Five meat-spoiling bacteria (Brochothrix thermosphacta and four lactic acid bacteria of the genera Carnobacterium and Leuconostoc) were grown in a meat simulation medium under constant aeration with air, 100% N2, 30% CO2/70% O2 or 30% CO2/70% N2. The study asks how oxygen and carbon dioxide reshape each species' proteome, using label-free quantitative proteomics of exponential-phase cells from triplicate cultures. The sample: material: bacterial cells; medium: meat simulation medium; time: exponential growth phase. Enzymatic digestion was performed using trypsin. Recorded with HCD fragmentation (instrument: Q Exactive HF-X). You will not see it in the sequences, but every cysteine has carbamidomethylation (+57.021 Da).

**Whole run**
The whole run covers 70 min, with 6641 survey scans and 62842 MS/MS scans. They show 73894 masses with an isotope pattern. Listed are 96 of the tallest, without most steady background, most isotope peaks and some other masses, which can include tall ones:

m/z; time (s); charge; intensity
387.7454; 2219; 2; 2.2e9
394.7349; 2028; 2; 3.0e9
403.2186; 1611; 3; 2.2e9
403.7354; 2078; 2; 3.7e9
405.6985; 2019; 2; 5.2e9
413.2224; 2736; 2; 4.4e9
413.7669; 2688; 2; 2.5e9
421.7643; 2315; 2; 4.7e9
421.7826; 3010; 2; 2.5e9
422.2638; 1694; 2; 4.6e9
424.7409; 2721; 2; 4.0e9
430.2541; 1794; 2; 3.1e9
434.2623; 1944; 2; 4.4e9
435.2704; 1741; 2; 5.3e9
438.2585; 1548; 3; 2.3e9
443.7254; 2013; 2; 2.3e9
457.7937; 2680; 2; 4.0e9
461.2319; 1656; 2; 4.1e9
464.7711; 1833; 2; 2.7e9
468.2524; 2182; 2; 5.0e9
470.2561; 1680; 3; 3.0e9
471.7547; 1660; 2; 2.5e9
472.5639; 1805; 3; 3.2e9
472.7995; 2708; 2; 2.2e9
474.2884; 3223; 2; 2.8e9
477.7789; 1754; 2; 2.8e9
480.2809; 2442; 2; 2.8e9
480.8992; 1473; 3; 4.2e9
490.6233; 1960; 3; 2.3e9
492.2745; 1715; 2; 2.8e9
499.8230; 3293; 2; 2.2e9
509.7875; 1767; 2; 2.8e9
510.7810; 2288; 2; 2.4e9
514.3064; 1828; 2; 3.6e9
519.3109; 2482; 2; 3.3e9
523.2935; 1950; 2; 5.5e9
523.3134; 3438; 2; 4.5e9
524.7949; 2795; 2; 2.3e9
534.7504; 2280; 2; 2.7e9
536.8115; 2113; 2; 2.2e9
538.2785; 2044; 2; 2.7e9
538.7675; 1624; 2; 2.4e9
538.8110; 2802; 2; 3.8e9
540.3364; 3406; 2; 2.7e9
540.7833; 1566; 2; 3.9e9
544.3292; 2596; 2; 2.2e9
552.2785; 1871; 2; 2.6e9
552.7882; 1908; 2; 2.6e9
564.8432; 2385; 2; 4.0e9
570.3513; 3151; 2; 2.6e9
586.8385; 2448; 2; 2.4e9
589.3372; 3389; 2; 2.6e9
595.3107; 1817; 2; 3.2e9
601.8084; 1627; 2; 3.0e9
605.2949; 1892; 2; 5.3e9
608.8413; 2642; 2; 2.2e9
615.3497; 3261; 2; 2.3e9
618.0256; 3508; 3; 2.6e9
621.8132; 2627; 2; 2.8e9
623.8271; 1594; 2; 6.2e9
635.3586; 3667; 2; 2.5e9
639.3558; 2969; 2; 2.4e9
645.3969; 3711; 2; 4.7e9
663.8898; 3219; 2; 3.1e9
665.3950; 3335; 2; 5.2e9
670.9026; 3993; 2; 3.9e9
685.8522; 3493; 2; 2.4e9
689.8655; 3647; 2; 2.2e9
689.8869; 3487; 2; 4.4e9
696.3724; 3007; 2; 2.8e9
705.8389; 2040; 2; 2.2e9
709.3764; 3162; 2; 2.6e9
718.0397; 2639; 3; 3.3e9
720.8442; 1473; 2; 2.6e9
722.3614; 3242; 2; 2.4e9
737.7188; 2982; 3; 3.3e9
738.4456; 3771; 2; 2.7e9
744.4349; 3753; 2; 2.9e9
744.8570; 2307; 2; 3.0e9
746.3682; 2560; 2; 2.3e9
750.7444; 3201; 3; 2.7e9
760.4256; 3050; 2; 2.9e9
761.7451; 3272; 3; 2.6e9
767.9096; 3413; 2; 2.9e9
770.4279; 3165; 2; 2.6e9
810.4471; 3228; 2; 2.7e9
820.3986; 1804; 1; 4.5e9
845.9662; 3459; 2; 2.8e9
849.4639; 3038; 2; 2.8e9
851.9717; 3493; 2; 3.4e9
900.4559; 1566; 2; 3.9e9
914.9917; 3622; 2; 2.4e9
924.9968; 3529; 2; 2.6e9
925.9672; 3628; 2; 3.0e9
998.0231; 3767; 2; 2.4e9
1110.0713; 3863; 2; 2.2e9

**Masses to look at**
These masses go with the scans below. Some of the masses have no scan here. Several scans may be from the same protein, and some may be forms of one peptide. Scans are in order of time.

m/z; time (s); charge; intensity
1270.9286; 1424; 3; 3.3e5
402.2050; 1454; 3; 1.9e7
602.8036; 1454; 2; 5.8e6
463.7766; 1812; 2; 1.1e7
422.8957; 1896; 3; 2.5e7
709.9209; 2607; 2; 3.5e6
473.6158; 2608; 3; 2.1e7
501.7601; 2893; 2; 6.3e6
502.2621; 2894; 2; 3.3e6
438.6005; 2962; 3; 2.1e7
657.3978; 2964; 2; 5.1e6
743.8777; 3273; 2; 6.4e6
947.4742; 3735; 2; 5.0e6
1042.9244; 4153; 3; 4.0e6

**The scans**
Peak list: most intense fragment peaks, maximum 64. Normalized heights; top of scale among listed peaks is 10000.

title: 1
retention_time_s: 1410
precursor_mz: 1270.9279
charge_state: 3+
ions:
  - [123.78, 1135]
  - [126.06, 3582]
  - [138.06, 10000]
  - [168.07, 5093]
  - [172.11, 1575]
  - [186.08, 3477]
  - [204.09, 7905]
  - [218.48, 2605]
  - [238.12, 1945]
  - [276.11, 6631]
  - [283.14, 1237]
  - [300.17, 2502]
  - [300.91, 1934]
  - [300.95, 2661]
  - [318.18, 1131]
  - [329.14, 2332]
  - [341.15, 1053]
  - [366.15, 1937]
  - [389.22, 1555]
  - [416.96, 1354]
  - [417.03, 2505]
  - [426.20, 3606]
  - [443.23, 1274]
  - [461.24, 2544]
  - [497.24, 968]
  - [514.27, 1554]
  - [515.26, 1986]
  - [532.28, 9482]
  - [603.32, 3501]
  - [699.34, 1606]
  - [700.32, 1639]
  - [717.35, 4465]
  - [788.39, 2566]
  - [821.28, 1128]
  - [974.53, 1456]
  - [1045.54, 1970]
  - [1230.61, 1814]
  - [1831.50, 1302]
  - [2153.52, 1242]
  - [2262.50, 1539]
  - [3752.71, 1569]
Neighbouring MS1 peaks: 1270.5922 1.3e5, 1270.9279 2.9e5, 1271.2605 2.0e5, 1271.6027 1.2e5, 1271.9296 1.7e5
Putative peptide: unassigned

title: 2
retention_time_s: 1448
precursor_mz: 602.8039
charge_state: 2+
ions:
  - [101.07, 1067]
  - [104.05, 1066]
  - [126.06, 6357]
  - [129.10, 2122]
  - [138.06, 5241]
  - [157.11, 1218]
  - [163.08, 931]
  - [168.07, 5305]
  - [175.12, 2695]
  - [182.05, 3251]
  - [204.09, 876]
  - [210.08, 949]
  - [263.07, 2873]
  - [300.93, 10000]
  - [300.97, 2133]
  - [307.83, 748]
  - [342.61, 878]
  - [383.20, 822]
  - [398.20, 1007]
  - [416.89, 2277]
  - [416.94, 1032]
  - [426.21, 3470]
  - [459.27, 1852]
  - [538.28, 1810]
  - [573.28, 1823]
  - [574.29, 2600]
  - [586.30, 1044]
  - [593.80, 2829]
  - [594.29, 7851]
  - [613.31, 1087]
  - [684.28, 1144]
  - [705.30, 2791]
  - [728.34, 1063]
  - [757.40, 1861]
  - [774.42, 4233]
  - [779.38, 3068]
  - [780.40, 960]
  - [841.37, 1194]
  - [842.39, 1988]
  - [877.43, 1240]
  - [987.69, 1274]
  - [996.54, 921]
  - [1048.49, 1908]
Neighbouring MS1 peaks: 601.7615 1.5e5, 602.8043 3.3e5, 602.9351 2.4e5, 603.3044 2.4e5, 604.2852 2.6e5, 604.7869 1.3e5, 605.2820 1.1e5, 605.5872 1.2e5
Putative peptide: RPGDASGNQFR
Estimated probability: 90%
Lower-ranked matches: none
Protein: Glycoside hydrolase family 38 C-terminal domain-containing protein (RAK27_00150, A0AAW9JTP4)
Fragment annotation: y1-H2O+ (157.11) | y1+ (175.12) | b4+ (426.21) | precursor-H2O++ (593.80) | precursor-NH3++ (594.29) | y7+ (779.38) | y10+ (1048.49)

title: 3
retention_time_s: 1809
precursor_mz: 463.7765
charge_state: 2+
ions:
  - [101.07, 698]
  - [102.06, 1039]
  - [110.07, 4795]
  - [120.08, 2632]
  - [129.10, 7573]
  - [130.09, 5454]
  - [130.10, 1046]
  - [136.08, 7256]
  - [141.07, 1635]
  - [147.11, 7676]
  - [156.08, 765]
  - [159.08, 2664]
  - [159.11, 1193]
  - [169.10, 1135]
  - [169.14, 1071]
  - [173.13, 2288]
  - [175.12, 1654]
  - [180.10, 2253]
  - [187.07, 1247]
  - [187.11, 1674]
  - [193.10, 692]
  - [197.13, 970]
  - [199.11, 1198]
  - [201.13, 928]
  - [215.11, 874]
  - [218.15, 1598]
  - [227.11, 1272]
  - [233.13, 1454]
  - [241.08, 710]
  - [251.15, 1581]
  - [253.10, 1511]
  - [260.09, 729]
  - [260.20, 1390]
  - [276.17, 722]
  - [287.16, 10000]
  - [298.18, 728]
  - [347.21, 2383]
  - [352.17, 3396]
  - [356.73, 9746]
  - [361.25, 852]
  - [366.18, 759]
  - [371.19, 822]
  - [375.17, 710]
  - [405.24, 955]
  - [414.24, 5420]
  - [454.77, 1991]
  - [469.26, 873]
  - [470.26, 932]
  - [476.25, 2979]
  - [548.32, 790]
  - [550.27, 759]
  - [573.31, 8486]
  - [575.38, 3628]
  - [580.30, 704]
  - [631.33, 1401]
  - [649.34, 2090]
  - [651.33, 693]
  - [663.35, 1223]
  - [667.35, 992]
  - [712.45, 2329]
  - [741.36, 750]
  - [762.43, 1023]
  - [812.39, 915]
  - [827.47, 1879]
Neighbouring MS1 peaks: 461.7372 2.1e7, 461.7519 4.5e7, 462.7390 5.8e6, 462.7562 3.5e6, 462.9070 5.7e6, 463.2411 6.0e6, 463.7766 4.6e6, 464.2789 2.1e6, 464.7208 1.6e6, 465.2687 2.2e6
Putative peptide: VDHLTTLK
Estimated probability: 99%
Lower-ranked matches: none
Protein: Glycoside hydrolase family 38 C-terminal domain-containing protein (RAK27_00150, A0AAW9JTP4)
Fragment annotation: Imm-H (110.07) | y1-H2O+ (129.10) | y1-NH3+ (130.09) | y1+ (147.11) | a2+ (187.11) | b2+ (215.11) | y2+ (260.20) | b3+ (352.17) | y6++ (356.73) | y3+ (361.25) | int DHL (366.18) | y7-H2O++ (405.24) | y7++ (414.24) | precursor-H2O++ (454.77) | y5+ (575.38) | b6-H2O+ (649.34) | b6+ (667.35) | y6+ (712.45) | b7-H2O+ (762.43) | y7+ (827.47)

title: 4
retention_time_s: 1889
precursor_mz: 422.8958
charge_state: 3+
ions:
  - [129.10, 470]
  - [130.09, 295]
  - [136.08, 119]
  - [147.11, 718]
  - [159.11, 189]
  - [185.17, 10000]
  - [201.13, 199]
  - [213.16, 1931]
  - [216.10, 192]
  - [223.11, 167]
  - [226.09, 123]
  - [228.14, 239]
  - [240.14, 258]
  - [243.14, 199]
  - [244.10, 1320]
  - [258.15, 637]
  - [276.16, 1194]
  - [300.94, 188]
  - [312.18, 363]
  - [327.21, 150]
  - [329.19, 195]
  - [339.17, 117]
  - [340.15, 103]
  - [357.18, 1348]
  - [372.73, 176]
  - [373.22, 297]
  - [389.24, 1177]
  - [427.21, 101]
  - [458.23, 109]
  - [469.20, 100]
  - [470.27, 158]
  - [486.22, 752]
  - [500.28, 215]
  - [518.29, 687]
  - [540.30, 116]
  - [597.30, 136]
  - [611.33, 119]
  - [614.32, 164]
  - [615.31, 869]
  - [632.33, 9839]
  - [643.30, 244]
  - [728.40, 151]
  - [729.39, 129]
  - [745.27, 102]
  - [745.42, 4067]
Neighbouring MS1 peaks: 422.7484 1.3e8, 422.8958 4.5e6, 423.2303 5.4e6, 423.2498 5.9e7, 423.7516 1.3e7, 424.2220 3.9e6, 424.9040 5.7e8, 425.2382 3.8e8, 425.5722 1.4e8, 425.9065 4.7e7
Putative peptide: LSVNNQALDHR
Estimated probability: 80%
Lower-ranked matches: anything else (20%)
Protein: Glycoside hydrolase family 38 C-terminal domain-containing protein (RAK27_00150, A0AAW9JTP4), if the peptide is right
Fragment annotation: b2+ (201.13) | y2+ (312.18) | y7++ (427.21) | y4+ (540.30) | y5+ (611.33)

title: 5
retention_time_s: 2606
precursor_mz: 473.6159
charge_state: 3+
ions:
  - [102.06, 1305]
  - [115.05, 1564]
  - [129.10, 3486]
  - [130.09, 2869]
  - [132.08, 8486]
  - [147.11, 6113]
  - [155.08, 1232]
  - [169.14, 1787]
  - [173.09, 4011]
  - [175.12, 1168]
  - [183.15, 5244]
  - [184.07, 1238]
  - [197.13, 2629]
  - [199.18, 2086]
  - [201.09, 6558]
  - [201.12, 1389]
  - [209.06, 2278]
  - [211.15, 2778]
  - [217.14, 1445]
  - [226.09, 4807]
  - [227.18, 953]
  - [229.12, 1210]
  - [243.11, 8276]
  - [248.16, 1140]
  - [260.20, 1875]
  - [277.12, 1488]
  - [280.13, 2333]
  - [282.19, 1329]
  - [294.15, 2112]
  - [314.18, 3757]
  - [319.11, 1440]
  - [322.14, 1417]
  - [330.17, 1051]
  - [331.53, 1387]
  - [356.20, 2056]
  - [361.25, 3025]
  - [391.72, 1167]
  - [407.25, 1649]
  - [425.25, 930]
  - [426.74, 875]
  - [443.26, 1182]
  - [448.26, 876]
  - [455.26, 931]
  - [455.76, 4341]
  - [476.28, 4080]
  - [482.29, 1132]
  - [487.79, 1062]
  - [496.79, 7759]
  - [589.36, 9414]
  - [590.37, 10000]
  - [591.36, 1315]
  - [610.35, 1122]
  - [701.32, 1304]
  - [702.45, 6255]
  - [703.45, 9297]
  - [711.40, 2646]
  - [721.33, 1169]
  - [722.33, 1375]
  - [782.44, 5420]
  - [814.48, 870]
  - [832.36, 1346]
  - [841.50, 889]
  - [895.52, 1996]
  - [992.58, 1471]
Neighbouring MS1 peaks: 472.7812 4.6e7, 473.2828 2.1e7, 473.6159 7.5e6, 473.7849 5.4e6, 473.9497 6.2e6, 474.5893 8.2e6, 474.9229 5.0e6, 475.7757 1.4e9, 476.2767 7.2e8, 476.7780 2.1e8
Putative peptide: AEIIPLATQAHVR
Estimated probability: 99%
Lower-ranked matches: none
Protein: Glycoside hydrolase family 38 C-terminal domain-containing protein (RAK27_00150, A0AAW9JTP4)
Fragment annotation: Imm-E (102.06) | a2+ (173.09) | y1+ (175.12) | b2+ (201.09) | int PLA (282.19) | b3+ (314.18) | y7++ (391.72) | y8++ (448.26) | y4+ (482.29) | y9-H2O++ (487.79) | y9++ (496.79) | y5+ (610.35) | y6+ (711.40) | y7+ (782.44) | y8+ (895.52) | y9+ (992.58)

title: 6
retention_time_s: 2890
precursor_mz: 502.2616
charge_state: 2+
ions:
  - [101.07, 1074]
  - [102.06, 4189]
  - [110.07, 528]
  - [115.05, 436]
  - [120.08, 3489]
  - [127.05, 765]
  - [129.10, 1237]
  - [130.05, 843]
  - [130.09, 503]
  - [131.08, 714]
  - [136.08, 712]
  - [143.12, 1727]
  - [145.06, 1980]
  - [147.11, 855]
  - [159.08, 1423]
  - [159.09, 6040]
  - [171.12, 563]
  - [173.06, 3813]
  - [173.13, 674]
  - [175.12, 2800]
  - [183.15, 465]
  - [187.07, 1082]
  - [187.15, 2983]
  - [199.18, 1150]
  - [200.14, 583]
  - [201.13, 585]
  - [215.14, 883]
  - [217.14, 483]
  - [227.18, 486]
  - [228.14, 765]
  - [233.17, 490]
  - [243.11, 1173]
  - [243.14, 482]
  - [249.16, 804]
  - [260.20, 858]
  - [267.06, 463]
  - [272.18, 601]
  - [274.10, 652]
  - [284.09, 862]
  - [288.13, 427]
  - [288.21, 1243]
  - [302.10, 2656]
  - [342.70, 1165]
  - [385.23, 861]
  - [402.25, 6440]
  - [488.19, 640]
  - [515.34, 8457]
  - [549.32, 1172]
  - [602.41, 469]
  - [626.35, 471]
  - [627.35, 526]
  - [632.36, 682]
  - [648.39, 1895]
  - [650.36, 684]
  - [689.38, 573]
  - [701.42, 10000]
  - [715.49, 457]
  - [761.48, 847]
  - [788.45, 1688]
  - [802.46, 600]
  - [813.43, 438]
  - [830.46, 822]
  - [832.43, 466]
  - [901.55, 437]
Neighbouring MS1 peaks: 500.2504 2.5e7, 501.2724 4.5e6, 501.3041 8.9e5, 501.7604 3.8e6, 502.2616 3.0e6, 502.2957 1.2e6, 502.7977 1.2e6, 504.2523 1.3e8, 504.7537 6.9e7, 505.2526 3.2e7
Putative peptide: DGEWINIR as its M+1 isotope
Estimated probability: 99%
Lower-ranked matches: none
Protein: Glycoside hydrolase family 38 C-terminal domain-containing protein (RAK27_00150, A0AAW9JTP4)
Fragment annotation: Imm-E (102.06) | a2+ (145.06) | int GE-CO (159.08) | Imm-W (159.09) | b2+ (173.06) | y1+ (175.12) | int GE (187.07) | int IN-CO (200.14) | int IN (228.14) | a3+ (274.10) | b3-H2O+ (284.09) | y2+ (288.21) | b3+ (302.10) | y5-NH3++ (342.70) | y3-NH3+ (385.23) | y3+ (402.25) | b4+ (488.19) | y4+ (515.34) | y5+ (701.42) | y6-NH3+ (813.43) | y6+ (830.46)

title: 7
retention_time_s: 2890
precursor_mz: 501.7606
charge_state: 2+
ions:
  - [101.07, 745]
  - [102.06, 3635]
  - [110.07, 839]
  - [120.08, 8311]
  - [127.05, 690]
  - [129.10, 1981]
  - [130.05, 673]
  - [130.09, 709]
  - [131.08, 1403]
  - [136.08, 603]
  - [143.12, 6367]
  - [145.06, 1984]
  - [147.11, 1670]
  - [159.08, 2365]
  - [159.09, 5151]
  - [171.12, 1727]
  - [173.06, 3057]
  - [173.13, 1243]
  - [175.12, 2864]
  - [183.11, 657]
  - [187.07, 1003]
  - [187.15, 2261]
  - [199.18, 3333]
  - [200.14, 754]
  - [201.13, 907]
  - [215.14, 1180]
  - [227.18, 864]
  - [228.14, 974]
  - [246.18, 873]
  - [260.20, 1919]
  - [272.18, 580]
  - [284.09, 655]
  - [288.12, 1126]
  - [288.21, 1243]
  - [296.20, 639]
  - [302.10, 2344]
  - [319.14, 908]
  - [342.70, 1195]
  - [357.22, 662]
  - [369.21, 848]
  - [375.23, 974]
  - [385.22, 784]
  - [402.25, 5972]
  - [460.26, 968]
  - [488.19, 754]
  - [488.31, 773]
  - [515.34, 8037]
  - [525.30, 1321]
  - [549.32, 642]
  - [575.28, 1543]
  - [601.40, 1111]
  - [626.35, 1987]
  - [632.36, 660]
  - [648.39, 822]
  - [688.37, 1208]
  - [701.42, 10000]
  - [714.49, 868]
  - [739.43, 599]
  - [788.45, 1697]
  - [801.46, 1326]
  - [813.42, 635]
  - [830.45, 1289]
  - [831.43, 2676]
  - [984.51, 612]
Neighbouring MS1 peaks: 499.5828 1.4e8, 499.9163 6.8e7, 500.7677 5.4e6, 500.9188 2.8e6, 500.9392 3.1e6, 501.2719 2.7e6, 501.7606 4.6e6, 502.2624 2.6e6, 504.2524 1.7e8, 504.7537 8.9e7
Putative peptide: DGEWINIR
Estimated probability: 99%
Lower-ranked matches: none
Protein: Glycoside hydrolase family 38 C-terminal domain-containing protein (RAK27_00150, A0AAW9JTP4)
Fragment annotation: Imm-E (102.06) | a2+ (145.06) | Imm-W (159.09) | b2+ (173.06) | y1+ (175.12) | b3-H2O+ (284.09) | y2+ (288.21) | b3+ (302.10) | y5-NH3++ (342.70) | y3-NH3+ (385.22) | y3+ (402.25) | b4+ (488.19) | y4+ (515.34) | y5+ (701.42)
Apparently also in the isolation window: TGELLIEVK/2 at m/z 501.31, with y1+ (147.11) | b2+ (159.08) | y2+ (246.18) | b3+ (288.12) | y3+ (375.23) | y4+ (488.31) | y5+ (601.40) | y6+ (714.49)

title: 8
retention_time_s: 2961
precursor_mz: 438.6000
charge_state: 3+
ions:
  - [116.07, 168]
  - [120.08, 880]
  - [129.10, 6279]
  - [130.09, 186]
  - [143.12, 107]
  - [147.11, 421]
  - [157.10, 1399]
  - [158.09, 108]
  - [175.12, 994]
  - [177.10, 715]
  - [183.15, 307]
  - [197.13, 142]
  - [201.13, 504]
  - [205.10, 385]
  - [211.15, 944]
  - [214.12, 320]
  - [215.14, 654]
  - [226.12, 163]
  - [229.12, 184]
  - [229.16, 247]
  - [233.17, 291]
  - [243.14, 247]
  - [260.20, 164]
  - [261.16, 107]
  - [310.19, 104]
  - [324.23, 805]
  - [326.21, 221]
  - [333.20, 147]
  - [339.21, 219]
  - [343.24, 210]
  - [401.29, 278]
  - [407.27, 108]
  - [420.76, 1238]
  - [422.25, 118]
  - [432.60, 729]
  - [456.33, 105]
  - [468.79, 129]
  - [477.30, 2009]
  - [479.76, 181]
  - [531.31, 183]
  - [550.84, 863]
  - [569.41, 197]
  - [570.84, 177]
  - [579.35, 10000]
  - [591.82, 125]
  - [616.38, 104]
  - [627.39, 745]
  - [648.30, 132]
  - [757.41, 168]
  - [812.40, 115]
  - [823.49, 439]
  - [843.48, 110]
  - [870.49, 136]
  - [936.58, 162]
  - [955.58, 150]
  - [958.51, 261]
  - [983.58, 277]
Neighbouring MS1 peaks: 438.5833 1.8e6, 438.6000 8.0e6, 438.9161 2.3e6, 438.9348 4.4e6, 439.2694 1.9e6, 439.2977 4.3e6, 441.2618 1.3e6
Putative peptide: GVGFLGRPELLR
Estimated probability: 99%
Lower-ranked matches: none
Protein: Glycoside hydrolase family 38 C-terminal domain-containing protein (RAK27_00150, A0AAW9JTP4)
Fragment annotation: Imm-F (120.08) | a2+ (129.10) | b2+ (157.10) | y1-NH3+ (158.09) | y1+ (175.12) | int GF-CO (177.10) | int GF (205.10) | b3+ (214.12) | int EL-CO (215.14) | int FL-CO (233.17) | int EL (243.14) | int FL (261.16) | y3+ (401.29) | y7++ (420.76) | precursor-H2O+++ (432.60) | y8-NH3++ (468.79) | y8++ (477.30) | y9++ (550.84) | y10-NH3++ (570.84) | y10++ (579.35) | y5+ (627.39) | y7-NH3+ (823.49) | y8-NH3+ (936.58)

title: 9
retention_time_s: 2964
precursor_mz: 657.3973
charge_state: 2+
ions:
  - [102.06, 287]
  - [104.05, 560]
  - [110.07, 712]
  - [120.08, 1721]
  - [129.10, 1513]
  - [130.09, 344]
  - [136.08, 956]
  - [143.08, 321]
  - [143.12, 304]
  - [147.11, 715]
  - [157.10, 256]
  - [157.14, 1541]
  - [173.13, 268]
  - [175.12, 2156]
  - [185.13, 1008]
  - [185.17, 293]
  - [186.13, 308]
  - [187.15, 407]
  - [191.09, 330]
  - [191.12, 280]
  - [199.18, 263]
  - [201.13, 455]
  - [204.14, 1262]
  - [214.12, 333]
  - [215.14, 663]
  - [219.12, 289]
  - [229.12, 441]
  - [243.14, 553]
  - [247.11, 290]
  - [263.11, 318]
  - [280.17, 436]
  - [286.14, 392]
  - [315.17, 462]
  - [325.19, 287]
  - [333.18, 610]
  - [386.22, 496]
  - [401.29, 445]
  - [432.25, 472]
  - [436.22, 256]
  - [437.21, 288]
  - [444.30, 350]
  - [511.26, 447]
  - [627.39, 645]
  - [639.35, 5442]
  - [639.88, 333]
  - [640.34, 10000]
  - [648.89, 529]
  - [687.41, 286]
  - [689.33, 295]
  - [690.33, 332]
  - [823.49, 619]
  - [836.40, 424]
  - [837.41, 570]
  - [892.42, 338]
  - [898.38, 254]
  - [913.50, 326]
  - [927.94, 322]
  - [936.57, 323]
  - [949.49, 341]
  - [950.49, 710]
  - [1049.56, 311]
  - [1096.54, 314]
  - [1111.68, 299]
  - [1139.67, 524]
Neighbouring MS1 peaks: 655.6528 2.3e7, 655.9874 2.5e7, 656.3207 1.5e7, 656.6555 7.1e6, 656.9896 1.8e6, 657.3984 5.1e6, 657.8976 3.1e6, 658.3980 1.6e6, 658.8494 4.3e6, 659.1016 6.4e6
Same neutral mass as scan 8, at another charge and at about the same time. The peaks in common include scan 8's b2+, b3+, y1+, y3+ and y5+.
Putative peptide: GVGFLGRPELLR
Estimated probability: 90%
Lower-ranked matches: none
Protein: Glycoside hydrolase family 38 C-terminal domain-containing protein (RAK27_00150, A0AAW9JTP4)
Fragment annotation: Imm-E (102.06) | Imm-F (120.08) | a2+ (129.10) | b2+ (157.10) | y1+ (175.12) | a3+ (186.13) | b3+ (214.12) | y3+ (401.29) | y5+ (627.39) | precursor-NH3++ (648.89) | b7+ (687.41) | y7-NH3+ (823.49) | b9+ (913.50) | y8-NH3+ (936.57) | a11+ (1111.68) | b11+ (1139.67)

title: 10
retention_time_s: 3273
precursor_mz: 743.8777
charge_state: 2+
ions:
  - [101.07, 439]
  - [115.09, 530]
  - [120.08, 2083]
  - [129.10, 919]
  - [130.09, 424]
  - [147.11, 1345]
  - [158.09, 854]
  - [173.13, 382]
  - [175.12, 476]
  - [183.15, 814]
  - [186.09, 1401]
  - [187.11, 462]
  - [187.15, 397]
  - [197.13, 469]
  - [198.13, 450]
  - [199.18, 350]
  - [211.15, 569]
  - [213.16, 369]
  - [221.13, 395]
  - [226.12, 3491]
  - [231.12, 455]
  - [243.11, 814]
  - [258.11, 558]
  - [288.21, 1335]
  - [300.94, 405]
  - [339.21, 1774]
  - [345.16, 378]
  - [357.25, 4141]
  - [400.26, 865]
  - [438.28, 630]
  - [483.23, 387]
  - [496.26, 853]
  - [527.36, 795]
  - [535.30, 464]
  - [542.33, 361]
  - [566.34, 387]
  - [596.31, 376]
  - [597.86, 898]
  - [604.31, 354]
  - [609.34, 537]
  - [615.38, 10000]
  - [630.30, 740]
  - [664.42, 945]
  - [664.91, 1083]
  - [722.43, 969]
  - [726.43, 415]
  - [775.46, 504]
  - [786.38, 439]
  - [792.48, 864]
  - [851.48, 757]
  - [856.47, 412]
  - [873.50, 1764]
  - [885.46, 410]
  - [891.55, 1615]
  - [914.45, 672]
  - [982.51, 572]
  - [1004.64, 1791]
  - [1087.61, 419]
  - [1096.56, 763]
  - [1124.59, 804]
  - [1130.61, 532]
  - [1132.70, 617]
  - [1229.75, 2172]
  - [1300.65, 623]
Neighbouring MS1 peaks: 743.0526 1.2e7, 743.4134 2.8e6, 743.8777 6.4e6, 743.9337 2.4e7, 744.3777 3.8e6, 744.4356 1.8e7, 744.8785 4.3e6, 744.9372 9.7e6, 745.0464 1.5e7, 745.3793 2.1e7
Putative peptide: NAGFNMELISAYR as its M+1 isotope
Estimated probability: 80%
Lower-ranked matches: anything else (20%)
Protein: M15 family metallopeptidase (RAK27_00980, A0AAW9JXZ7), if the peptide is right
Fragment annotation: Imm-F (120.08) | a2+ (158.09) | y1+ (175.12) | b2+ (186.09) | b3+ (243.11) | y4+ (496.26) | y5+ (609.34) | y6+ (722.43) | y7+ (851.48) | y8+ (982.51) | y9+ (1096.56) | y11+ (1300.65)

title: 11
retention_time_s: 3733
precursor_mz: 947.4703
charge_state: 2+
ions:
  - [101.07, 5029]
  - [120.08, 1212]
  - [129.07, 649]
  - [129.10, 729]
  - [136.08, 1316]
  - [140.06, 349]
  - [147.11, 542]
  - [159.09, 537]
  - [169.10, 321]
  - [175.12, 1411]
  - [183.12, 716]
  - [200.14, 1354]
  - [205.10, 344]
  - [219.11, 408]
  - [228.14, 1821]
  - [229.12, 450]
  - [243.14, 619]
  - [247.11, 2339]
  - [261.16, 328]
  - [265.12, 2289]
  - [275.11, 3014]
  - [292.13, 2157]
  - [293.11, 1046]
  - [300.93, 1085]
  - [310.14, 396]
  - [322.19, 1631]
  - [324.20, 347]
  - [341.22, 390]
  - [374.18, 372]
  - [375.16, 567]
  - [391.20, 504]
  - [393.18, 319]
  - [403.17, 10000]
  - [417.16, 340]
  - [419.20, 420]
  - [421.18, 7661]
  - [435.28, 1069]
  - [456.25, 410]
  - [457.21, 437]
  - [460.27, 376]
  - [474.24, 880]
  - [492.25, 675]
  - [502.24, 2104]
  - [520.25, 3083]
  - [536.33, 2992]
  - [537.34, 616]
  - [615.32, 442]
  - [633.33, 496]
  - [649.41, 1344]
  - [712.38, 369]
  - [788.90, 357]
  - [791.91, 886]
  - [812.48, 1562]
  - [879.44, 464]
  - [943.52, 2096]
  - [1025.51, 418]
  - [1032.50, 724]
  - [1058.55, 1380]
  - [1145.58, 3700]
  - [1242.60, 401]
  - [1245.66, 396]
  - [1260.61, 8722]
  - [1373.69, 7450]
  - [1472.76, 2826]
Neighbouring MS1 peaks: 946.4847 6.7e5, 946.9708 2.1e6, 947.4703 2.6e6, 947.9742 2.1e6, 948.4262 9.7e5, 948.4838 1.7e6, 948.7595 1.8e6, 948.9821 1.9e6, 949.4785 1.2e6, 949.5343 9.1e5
Putative peptide: EYQVIDSDMYITLFR as its M+1 isotope
Estimated probability: 99%
Lower-ranked matches: none
Protein: Glycoside hydrolase family 38 C-terminal domain-containing protein (RAK27_00150, A0AAW9JTP4)
Fragment annotation: Imm-Q (101.07) | Imm-F (120.08) | Imm-Y (136.08) | y1+ (175.12) | int QV-CO (200.14) | int QV (228.14) | int ID (229.12) | int LF (261.16) | a2+ (265.12) | b2-H2O+ (275.11) | int YQ (292.13) | b2+ (293.11) | y2+ (322.19) | int QVI (341.22) | int YQV (391.20) | a3+ (393.18) | b3-H2O+ (403.17) | b3+ (421.18) | y3+ (435.28) | int QVID (456.25) | a4+ (492.25) | b4-H2O+ (502.24) | b4+ (520.25) | y4+ (536.33) | b5-H2O+ (615.32) | b5+ (633.33) | y5+ (649.41) | y13-H2O++ (791.91) | y6+ (812.48) | y7+ (943.52) | y8+ (1058.55) | y9+ (1145.58) | y10-H2O+ (1242.60) | y10+ (1260.61) | y11+ (1373.69) | y12+ (1472.76)

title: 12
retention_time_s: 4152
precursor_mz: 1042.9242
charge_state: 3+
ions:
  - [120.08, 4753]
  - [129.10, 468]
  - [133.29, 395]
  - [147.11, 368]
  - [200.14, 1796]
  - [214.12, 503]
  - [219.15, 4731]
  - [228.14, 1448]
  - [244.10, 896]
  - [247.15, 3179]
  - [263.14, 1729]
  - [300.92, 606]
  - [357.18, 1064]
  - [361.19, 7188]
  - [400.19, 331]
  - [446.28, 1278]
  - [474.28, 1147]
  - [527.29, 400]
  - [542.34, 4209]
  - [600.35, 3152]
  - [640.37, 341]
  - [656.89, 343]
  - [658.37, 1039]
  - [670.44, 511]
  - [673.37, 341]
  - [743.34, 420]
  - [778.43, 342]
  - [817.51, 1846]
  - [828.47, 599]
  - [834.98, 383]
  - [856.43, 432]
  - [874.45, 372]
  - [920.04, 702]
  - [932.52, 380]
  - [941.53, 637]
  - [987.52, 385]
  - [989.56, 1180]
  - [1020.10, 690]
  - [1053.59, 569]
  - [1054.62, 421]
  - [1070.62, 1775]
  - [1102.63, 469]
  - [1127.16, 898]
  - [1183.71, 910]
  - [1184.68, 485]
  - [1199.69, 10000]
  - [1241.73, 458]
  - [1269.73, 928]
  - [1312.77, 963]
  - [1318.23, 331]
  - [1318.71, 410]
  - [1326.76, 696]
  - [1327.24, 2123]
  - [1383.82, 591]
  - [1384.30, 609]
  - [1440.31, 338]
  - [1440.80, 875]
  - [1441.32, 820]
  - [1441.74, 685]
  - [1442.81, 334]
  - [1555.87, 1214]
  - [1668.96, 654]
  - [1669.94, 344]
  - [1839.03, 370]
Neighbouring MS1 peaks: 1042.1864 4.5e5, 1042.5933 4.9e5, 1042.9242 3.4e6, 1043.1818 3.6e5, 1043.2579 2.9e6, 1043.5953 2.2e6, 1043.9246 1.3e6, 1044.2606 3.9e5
Putative peptide: FVNLN(deam)GDLITSLGLINEIPLGDFKPGQIK
Estimated probability: 98%
Lower-ranked matches: none
Protein: Glycoside hydrolase family 38 C-terminal domain-containing protein (RAK27_00150, A0AAW9JTP4)
Fragment annotation: Imm-F (120.08) | y1-H2O+ (129.10) | y1+ (147.11) | int NL-CO (200.14) | int VN (214.12) | a2+ (219.15) | int NL (228.14) | int NE (244.10) | b2+ (247.15) | int INE (357.18) | b3+ (361.19) | int NLN(deam)G (400.19) | a4+ (446.28) | b4+ (474.28) | y5+ (542.34) | y11++ (600.35) | y12++ (656.89) | int PLGDFK (658.37) | y6+ (670.44) | b7-H2O+ (743.34) | y14++ (778.43) | y7+ (817.51) | y15++ (834.98) | b8-H2O+ (856.43) | b8+ (874.45) | y17++ (920.04) | y8+ (932.52) | b9+ (987.52) | y9+ (989.56) | y19++ (1020.10) | y20++ (1070.62) | y10+ (1102.63) | y21++ (1127.16) | y22++ (1183.71) | y11+ (1199.69) | y24++ (1269.73) | y12+ (1312.77) | y25-H2O++ (1318.23) | y25-NH3++ (1318.71) | y25++ (1327.24) | y27++ (1440.80) | y14+ (1555.87) | y15+ (1668.96) | y17+ (1839.03)

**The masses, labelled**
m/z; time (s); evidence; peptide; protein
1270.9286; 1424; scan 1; unknown; -
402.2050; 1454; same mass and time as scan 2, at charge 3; RPGDASGNQFR; Glycoside hydrolase family 38 C-terminal domain-containing protein (A0AAW9JTP4)
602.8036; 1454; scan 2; RPGDASGNQFR; Glycoside hydrolase family 38 C-terminal domain-containing protein (A0AAW9JTP4)
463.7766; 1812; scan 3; VDHLTTLK; Glycoside hydrolase family 38 C-terminal domain-containing protein (A0AAW9JTP4)
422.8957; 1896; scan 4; LSVNNQALDHR (uncertain); Glycoside hydrolase family 38 C-terminal domain-containing protein (A0AAW9JTP4), if the peptide is right
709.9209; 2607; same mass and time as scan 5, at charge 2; AEIIPLATQAHVR; Glycoside hydrolase family 38 C-terminal domain-containing protein (A0AAW9JTP4)
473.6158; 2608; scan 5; AEIIPLATQAHVR; Glycoside hydrolase family 38 C-terminal domain-containing protein (A0AAW9JTP4)
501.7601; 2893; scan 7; DGEWINIR; Glycoside hydrolase family 38 C-terminal domain-containing protein (A0AAW9JTP4)
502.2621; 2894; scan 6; DGEWINIR as its M+1 isotope; Glycoside hydrolase family 38 C-terminal domain-containing protein (A0AAW9JTP4)
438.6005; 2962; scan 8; GVGFLGRPELLR; Glycoside hydrolase family 38 C-terminal domain-containing protein (A0AAW9JTP4)
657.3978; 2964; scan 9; GVGFLGRPELLR; Glycoside hydrolase family 38 C-terminal domain-containing protein (A0AAW9JTP4)
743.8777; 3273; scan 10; NAGFNMELISAYR as its M+1 isotope (uncertain); M15 family metallopeptidase (A0AAW9JXZ7), if the peptide is right
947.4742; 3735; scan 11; EYQVIDSDMYITLFR as its M+1 isotope; Glycoside hydrolase family 38 C-terminal domain-containing protein (A0AAW9JTP4)
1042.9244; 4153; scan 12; FVNLN(deam)GDLITSLGLINEIPLGDFKPGQIK; Glycoside hydrolase family 38 C-terminal domain-containing protein (A0AAW9JTP4)

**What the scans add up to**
- Scans 2, 3, 5, 6, 7, 8, 9, 11 and 12: 7 peptides of Glycoside hydrolase family 38 C-terminal domain-containing protein (RAK27_00150, A0AAW9JTP4). These scans cover residues 681-718, 782-789, 809-816 and 828-869 of its 875 residues. Scan 4 may belong here too.